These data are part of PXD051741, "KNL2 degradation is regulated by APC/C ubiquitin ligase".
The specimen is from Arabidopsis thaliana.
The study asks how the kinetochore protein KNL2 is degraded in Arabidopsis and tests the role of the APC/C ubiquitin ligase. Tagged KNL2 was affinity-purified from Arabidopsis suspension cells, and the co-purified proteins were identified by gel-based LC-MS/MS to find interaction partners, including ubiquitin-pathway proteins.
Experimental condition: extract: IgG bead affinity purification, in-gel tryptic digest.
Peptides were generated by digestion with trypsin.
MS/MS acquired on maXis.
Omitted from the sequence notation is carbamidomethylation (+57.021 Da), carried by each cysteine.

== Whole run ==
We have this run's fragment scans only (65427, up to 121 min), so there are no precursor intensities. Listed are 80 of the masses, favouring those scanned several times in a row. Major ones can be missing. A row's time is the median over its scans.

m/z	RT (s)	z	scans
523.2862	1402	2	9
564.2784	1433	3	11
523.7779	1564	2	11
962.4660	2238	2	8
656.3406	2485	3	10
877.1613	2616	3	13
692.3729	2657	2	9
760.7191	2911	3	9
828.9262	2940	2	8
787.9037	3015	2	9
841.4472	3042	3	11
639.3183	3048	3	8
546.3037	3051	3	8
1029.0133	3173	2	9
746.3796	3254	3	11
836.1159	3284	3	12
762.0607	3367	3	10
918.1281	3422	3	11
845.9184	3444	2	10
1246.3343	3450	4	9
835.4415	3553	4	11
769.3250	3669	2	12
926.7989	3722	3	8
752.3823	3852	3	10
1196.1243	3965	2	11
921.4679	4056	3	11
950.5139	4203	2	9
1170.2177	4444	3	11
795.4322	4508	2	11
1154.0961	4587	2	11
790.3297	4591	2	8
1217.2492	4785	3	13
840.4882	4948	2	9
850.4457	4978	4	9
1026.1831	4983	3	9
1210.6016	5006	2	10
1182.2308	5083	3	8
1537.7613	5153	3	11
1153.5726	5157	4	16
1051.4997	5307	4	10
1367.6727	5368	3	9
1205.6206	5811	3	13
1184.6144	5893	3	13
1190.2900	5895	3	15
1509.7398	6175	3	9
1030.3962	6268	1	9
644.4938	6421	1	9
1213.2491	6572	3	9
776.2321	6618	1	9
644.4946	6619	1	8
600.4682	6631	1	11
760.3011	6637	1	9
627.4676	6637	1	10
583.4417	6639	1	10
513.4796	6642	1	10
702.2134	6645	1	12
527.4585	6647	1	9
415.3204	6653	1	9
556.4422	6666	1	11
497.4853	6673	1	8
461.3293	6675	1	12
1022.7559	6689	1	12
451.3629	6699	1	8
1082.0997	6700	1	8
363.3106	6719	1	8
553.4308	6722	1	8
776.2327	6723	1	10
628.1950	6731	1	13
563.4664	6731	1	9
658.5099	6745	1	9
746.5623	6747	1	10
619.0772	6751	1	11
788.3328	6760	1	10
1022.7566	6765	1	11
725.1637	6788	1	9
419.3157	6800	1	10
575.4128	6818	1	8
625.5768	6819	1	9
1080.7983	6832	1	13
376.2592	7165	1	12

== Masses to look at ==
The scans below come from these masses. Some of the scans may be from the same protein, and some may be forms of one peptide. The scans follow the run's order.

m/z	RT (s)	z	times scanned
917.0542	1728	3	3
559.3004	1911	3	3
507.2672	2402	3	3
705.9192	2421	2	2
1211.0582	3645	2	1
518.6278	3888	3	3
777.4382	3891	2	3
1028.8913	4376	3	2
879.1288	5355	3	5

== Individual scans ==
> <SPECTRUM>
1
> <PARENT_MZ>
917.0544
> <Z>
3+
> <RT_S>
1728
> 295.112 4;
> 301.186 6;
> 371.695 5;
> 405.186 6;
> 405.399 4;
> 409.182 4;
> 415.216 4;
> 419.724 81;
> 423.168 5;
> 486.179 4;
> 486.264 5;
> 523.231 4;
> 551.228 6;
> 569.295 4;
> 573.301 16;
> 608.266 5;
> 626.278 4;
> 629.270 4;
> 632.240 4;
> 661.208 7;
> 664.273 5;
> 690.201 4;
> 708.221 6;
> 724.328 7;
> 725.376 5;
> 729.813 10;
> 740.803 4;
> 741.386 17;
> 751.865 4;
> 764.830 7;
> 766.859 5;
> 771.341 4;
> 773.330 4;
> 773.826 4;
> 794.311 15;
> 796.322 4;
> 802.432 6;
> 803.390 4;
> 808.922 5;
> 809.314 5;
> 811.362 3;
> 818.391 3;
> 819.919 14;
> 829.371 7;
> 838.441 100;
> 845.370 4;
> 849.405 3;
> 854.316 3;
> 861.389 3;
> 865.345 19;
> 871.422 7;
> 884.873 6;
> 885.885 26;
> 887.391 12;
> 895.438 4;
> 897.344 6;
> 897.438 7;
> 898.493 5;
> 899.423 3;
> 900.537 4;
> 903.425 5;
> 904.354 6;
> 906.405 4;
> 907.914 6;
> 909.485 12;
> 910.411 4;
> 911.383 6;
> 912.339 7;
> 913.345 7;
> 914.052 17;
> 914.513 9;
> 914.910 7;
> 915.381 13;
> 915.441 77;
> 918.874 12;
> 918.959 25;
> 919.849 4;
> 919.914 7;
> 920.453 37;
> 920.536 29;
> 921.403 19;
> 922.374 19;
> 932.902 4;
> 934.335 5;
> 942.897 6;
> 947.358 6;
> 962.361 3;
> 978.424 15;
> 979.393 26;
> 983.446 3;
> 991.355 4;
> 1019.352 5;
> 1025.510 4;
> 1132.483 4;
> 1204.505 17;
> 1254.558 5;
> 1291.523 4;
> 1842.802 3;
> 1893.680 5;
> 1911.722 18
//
Explained peaks: {"b2": 295.112, "y3": 301.186, "y10++": 419.724, "b3": 423.168, "y6": 486.264, "a5": 523.231, "b5": 551.228, "y7": 573.301, "y16++": 729.813, "y9": 741.386, "y17-NH3++": 764.830, "y17++": 773.330, "y17++ iso1": 773.826, "b8": 794.311, "y10": 838.441, "b9": 865.345, "y20++": 885.885, "b10-H2O": 904.354, "y11": 909.485, "p-NH3+++": 911.383, "b10": 922.374, "y22++": 942.897, "b11-NH3": 962.361, "y23++": 978.424, "b11": 979.393, "b14": 1204.505, "y14": 1254.558, "b15": 1291.523, "b21-H2O": 1893.680, "b21": 1911.722}
Leading candidate: MYQGAGGEAGGPGASGM(ox)DDDAPPASGGAGPK
Assignment confidence: 99%
Next best: none
From: Heat shock 70 kDa protein 1 (HSP70-1, P22953)

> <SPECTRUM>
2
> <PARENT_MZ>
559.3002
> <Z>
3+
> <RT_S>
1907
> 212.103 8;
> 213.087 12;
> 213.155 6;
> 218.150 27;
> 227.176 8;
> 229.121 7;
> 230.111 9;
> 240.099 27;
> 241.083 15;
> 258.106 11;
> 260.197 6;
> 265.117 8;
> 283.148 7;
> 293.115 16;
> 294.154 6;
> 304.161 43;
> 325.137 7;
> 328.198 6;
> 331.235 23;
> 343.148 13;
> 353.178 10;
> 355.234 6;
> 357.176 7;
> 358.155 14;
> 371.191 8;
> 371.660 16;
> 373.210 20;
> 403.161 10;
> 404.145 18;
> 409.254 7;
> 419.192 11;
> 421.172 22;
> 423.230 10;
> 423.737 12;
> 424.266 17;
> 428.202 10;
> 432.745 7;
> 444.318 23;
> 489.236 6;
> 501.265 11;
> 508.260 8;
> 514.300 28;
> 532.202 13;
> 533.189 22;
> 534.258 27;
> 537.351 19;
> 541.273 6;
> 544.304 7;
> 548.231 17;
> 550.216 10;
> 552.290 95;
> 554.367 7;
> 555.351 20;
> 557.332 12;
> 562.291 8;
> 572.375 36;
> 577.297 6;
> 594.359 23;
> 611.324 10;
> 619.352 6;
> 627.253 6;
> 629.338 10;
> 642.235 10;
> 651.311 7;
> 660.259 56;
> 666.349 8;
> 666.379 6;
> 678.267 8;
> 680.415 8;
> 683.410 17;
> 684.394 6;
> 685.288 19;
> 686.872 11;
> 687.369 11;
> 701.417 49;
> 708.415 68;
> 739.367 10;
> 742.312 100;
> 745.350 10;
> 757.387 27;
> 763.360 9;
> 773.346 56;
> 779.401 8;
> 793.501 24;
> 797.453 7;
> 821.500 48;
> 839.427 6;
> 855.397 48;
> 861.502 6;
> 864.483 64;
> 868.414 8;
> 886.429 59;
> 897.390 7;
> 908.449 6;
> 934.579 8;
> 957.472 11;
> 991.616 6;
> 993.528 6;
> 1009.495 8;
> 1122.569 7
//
Explained peaks: {"b3-NH3": 294.154, "y2": 304.161, "y5++": 343.148, "y6++": 371.660, "y3": 419.192, "b4": 424.266, "y7++": 428.202, "b5": 537.351, "y4": 548.231, "y5": 685.288, "b13++": 686.872, "b13++ iso1": 687.369, "b7": 708.415, "y6": 742.312, "a8": 793.501, "b8": 821.500, "y7": 855.397, "b9": 934.579}
Leading candidate: RGPLLGNIIGHEDER
Assignment confidence: 99%
Next best: none
From: Protein transport protein SEC23 A (SEC23A, Q84WV4)
Further peaks fit a co-eluting peptide: VTEQVLTEKEEAFR, 3+, precursor 560.29. Ions: y5 651.311, y6 779.401, y7 908.449, y8 1009.495

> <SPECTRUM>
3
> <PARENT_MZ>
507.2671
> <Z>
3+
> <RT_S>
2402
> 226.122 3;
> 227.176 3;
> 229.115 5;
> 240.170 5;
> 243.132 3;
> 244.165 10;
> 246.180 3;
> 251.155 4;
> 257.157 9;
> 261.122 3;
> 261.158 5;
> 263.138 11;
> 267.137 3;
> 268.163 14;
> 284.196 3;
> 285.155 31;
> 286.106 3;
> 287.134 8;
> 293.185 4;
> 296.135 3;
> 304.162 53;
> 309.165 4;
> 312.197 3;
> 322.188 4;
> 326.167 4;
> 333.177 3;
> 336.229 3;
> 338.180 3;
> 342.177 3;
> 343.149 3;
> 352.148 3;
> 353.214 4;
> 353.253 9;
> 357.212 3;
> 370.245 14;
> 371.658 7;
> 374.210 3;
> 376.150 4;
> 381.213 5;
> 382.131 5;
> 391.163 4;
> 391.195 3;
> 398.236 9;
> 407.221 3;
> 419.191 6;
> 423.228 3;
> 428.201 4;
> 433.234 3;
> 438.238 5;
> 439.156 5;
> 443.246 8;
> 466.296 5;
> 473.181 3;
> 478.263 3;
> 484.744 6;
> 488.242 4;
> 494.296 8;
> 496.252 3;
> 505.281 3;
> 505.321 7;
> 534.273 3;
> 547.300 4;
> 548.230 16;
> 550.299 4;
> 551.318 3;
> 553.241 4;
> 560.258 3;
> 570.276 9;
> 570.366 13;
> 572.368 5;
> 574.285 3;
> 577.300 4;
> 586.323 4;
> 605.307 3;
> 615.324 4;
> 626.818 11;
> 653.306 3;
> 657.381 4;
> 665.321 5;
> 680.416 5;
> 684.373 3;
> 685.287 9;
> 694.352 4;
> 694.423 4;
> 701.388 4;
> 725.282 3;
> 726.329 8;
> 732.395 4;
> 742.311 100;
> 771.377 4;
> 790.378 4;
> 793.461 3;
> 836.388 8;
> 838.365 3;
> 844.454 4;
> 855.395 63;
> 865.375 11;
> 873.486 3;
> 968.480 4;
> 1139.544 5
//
Against scan 2, the neutral mass is about 156.10 Da lighter. The peaks in common include that scan's y3, y4, y5, y5++, y6, y6++, y7 and y7++. Moved by the same mass: that scan's b4 to 268.163 (b3 here).
Explained peaks: {"internal LL": 227.176, "a3": 240.170, "b3": 268.163, "internal LLG": 284.196, "internal LGN": 285.155, "y2-NH3": 287.134, "y2": 304.162, "y5++": 343.149, "y6++": 371.658, "y3": 419.191, "y7++": 428.201, "internal GHED": 439.156, "y8++": 484.744, "y4": 548.230, "y10++": 570.276, "y11++": 626.818, "y5": 685.287, "y6-NH3": 725.282, "y6": 742.311, "y7-NH3": 838.365, "y7": 855.395, "y8": 968.480, "y10": 1139.544}
Leading candidate: GPLLGNIIGHEDER
Assignment confidence: 99%
Next best: none
From: Protein transport protein SEC23 A (SEC23A, Q84WV4)

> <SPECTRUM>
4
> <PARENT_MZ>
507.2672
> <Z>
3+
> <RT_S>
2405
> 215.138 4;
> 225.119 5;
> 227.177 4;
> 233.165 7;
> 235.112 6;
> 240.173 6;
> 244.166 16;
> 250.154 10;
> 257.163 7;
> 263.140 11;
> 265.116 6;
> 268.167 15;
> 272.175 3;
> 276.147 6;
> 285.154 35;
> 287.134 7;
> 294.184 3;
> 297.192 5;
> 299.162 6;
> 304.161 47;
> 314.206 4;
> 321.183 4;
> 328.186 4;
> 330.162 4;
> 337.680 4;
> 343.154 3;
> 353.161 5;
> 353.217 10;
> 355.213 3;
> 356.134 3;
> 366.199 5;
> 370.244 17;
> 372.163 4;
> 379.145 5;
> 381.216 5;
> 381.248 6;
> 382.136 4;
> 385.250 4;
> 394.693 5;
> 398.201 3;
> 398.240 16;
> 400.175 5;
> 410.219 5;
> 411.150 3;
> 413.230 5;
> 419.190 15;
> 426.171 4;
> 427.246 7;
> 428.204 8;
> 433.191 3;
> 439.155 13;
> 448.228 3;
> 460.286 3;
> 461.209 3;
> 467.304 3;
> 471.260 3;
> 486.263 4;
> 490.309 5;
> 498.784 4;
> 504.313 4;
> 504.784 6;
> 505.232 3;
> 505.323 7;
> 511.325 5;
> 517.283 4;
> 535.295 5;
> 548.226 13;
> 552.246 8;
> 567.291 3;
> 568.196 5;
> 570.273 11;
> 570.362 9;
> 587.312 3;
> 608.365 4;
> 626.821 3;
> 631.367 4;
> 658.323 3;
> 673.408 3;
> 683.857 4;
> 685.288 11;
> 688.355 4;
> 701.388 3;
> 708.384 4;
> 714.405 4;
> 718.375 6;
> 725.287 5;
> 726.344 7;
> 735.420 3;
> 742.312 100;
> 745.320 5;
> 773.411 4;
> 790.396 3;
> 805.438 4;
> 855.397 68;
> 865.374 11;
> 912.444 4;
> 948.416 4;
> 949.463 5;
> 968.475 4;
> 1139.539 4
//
Same precursor as scan 3 and at about the same time. The peaks in common include that scan's y5++, y6, y7, y7++, y8, y10, y10++ and y11++.
Explained peaks: {"internal LL": 227.177, "a3": 240.173, "b3-H2O": 250.154, "b3": 268.167, "internal LGN": 285.154, "y2-NH3": 287.134, "y2": 304.161, "y5++": 343.154, "b4": 381.248, "internal HED": 382.136, "internal LLGN": 398.240, "y3": 419.190, "y7++": 428.204, "internal GHED": 439.155, "b6-NH3": 535.295, "y4": 548.226, "y10++": 570.273, "y11++": 626.821, "y5": 685.288, "y6-NH3": 725.287, "y6": 742.312, "y7": 855.397, "y8": 968.475, "y10": 1139.539}
Leading candidate: GPLLGNIIGHEDER
Assignment confidence: 99%
Next best: none
From: Protein transport protein SEC23 A (SEC23A, Q84WV4)

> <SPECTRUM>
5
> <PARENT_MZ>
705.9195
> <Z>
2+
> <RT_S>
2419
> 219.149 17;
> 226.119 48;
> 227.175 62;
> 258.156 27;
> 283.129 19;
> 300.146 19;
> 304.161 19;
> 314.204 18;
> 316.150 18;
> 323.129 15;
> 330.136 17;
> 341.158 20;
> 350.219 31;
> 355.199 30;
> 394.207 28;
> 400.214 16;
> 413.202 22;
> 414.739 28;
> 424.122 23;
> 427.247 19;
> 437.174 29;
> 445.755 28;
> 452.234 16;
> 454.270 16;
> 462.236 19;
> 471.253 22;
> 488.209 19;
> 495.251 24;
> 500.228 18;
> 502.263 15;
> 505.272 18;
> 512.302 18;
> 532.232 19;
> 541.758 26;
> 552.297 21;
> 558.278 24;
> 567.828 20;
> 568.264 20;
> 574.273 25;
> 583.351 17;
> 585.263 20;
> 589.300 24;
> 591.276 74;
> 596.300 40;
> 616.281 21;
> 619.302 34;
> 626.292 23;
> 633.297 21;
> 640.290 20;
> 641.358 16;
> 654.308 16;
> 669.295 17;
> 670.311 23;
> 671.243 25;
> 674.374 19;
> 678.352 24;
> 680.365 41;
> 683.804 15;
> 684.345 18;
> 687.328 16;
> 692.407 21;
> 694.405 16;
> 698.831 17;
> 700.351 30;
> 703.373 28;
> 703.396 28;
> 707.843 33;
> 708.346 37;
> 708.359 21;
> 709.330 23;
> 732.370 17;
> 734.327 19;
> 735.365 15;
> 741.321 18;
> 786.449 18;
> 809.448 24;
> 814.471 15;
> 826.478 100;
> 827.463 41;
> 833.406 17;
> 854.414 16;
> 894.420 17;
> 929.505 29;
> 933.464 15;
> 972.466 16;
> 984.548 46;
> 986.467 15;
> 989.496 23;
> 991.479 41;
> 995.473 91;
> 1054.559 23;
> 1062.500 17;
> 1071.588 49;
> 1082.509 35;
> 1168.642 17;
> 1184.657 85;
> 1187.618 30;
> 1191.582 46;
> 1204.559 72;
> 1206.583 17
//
Explained peaks: {"b2": 227.175, "y4-NH3": 471.253, "y7-NH3": 809.448, "y7": 826.478, "y9": 984.548, "y10-NH3": 1054.559, "y10": 1071.588, "y11": 1184.657}
Leading candidate: IIISGTPIQNNLK
Assignment confidence: 90%
Next best: none
From: Protein CHROMATIN REMODELING 24 (CHR24, Q8W103)

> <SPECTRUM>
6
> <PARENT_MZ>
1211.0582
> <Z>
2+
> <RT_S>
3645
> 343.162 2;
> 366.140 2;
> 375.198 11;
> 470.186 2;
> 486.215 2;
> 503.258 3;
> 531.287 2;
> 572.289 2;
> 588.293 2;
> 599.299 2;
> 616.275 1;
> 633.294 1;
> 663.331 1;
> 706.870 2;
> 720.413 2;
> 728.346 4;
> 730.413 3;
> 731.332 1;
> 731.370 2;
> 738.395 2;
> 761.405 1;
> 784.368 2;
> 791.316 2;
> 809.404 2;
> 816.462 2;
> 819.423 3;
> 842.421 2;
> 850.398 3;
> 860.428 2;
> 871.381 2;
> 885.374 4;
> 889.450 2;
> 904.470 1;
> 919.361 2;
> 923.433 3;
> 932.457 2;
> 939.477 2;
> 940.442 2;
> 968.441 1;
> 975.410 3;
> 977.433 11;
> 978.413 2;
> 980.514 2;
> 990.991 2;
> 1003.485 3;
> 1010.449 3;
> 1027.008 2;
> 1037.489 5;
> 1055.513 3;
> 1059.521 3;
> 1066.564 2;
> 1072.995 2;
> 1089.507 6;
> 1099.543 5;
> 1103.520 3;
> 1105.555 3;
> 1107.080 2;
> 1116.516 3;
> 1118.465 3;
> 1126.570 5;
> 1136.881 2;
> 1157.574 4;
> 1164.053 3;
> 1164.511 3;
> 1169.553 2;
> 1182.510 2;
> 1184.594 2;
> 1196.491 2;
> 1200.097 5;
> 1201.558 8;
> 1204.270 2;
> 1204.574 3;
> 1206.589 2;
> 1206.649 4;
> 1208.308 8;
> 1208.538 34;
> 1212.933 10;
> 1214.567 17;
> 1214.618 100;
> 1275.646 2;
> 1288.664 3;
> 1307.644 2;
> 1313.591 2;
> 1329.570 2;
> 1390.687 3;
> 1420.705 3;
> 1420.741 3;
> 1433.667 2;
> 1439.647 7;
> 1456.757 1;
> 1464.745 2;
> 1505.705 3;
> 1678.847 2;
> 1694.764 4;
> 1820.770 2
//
Explained peaks: {"y3": 375.198, "b5": 486.215, "y5": 531.287, "b6": 599.299, "b7": 728.346, "y7": 731.370, "y8": 860.428, "y18++": 968.441, "y10": 1089.507, "b11": 1118.465, "y11-H2O": 1184.594, "y13": 1390.687, "b14": 1433.667, "y14": 1505.705}
Leading candidate: AAEDVLEGMDSTLTQEEAGVAER
Assignment confidence: 90%
Next best: none
From: Protein CHROMATIN REMODELING 24 (CHR24, Q8W103)

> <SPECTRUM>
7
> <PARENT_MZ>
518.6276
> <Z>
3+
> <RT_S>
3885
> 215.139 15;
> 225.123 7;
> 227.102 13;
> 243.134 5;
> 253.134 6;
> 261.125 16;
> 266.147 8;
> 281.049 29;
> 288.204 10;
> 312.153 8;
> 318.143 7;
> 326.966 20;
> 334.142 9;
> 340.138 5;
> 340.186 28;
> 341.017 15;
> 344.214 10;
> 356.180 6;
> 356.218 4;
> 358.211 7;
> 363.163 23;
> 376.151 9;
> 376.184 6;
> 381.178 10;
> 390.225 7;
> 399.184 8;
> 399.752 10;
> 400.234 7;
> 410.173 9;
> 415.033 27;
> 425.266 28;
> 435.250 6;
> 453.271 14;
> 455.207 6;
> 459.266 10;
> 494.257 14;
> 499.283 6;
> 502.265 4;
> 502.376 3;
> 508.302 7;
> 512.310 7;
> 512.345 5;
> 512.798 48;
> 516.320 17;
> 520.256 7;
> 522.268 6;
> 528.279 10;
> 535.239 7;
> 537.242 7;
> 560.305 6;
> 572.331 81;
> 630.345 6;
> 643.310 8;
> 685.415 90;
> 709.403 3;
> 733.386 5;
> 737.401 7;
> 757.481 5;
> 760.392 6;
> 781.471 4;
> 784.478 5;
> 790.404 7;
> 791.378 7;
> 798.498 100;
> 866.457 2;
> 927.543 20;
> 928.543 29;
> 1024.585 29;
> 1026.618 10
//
Explained peaks: {"a2": 215.139, "b2-H2O": 225.123, "internal PE": 227.102, "b2": 243.134, "y2": 288.204, "b3-H2O": 312.153, "internal LPE": 340.186, "internal ELL": 356.218, "b4-H2O": 399.184, "y6++": 399.752, "y3": 425.266, "internal LPEL": 453.271, "y8++": 512.798, "y4": 572.331, "y5": 685.415, "internal PELLFH": 737.401, "y6-NH3": 781.471, "y6": 798.498, "y7": 927.543, "y8": 1024.585}
Leading candidate: ELSSLPELLFHLR
Assignment confidence: 99%
Next best: none
From: Protein transport protein SEC23 A (SEC23A, Q84WV4)

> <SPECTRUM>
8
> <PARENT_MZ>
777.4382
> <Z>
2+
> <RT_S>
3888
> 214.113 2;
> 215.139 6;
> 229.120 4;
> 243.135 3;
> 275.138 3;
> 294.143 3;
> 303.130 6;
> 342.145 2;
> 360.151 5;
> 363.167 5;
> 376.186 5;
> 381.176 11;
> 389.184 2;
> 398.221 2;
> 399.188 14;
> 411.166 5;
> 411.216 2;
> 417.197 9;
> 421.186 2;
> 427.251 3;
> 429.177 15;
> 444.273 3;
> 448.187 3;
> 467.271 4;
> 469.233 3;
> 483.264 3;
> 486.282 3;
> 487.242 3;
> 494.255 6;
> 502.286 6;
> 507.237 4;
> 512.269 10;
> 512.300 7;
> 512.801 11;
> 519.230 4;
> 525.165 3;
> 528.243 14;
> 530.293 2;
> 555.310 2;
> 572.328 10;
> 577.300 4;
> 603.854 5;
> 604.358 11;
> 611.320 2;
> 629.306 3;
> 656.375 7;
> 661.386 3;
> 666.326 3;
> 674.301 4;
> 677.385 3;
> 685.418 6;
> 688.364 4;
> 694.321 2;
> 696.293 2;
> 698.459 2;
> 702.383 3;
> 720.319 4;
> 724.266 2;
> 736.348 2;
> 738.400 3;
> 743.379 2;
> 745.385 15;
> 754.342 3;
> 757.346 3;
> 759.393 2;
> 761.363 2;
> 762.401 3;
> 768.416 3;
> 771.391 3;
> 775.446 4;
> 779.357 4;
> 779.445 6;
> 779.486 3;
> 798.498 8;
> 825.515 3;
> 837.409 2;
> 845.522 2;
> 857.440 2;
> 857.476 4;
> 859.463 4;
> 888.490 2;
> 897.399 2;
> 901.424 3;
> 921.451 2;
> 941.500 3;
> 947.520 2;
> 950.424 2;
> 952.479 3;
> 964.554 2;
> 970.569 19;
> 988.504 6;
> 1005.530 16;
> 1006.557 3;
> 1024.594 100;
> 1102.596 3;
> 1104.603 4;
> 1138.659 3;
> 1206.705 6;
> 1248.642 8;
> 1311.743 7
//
The same neutral mass as scan 7, in a different charge state and at about the same time. Shared peaks include scan 7's b2, y4, y5, y6, y8 and y8++.
Explained peaks: {"a2": 215.139, "b2": 243.135, "internal LFH": 398.221, "b4-H2O": 399.188, "b4": 417.197, "b5-H2O": 512.269, "y8++": 512.801, "y4-NH3": 555.310, "y4": 572.328, "y10-H2O++": 603.854, "y11++": 656.375, "y5": 685.418, "y6": 798.498, "y8": 1024.594, "y10-H2O": 1206.705, "y11": 1311.743}
Leading candidate: ELSSLPELLFHLR
Assignment confidence: 99%
Next best: none
From: Protein transport protein SEC23 A (SEC23A, Q84WV4)

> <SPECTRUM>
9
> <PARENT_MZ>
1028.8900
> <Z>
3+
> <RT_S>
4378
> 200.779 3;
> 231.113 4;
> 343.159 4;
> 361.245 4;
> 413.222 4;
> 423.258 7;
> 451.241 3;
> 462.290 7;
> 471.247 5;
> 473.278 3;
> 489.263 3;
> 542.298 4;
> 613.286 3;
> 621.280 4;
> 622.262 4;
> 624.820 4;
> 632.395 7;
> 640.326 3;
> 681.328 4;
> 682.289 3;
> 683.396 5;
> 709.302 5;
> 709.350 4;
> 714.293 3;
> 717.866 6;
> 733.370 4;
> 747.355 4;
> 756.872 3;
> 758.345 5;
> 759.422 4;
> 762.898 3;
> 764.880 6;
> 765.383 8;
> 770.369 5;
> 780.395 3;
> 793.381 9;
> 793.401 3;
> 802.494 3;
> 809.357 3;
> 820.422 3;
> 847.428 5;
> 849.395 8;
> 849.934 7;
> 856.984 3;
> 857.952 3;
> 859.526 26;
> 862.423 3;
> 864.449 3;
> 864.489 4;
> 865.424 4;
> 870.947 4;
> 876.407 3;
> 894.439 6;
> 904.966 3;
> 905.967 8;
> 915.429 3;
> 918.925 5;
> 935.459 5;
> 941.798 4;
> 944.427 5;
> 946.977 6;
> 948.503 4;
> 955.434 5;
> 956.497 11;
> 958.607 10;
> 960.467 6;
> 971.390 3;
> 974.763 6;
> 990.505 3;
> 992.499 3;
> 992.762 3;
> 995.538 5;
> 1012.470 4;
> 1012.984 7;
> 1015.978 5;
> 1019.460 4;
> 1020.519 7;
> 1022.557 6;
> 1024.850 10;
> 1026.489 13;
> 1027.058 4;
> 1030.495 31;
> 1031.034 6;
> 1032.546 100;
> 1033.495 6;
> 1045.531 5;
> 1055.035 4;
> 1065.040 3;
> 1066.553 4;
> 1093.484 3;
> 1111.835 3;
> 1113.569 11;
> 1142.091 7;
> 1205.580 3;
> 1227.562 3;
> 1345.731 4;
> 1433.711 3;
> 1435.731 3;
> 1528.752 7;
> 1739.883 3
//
Explained peaks: {"y3": 361.245, "y4": 462.290, "y6": 632.395, "y8": 802.494, "y9": 859.526, "b16++": 905.967, "b17++": 956.497, "y10": 958.607, "b19-H2O++": 1055.035, "b20++": 1113.569, "b21++": 1142.091, "b11": 1227.562}
Leading candidate: TVEEFQEGHVAPIFLLTSQVGGLGLTLTK
Assignment confidence: 90%
Next best: none
From: Protein CHROMATIN REMODELING 24 (CHR24, Q8W103)

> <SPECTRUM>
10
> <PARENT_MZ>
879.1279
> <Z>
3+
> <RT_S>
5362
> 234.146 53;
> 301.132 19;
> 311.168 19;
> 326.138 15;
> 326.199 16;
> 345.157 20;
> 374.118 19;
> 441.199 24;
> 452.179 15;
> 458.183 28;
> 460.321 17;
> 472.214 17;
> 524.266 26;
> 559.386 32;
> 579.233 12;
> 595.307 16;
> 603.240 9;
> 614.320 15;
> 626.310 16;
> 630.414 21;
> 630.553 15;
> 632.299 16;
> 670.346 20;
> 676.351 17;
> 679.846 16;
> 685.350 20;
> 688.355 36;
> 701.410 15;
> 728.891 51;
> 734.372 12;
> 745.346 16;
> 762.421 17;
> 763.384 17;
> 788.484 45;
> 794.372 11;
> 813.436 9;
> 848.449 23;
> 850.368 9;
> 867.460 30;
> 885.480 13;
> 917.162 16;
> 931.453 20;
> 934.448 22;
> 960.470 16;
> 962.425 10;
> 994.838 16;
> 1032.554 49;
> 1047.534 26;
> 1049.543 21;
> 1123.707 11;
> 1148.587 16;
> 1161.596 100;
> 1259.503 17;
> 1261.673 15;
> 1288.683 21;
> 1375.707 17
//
Explained peaks: {"y2": 234.146, "internal EDE": 374.118, "y5": 559.386, "b6-H2O": 595.307, "y6": 630.414, "y8": 788.484, "b8": 813.436, "y16-H2O++": 867.460, "y10": 1032.554, "b10": 1047.534, "y11": 1161.596, "b12": 1288.683, "b13": 1375.707}
Leading candidate: LPTVDSISAYLQSVEDEASAVLISK
Assignment confidence: 90%
Next best: none
From: Protein transport protein SEC23 A (SEC23A, Q84WV4)

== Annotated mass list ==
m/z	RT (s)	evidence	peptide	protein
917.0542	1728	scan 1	MYQGAGGEAGGPGASGM(ox)DDDAPPASGGAGPK	HSP70-1
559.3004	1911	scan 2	RGPLLGNIIGHEDER	SEC23A
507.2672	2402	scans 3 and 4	GPLLGNIIGHEDER	SEC23A
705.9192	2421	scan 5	IIISGTPIQNNLK	CHR24
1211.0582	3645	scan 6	AAEDVLEGMDSTLTQEEAGVAER	CHR24
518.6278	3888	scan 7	ELSSLPELLFHLR	SEC23A
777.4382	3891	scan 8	ELSSLPELLFHLR	SEC23A
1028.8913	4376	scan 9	TVEEFQEGHVAPIFLLTSQVGGLGLTLTK	CHR24
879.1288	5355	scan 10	LPTVDSISAYLQSVEDEASAVLISK	SEC23A

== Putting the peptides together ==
- Scans 2, 3, 4, 7, 8 and 10: 4 peptides of Protein transport protein SEC23 A (SEC23A, Q84WV4). These scans cover residues 616-640 and 685-712 of its 880 residues.
- Scans 5, 6 and 9: 3 peptides of Protein CHROMATIN REMODELING 24 (CHR24, Q8W103). These scans cover residues 540-552, 687-709 and 790-818 of its 1090 residues.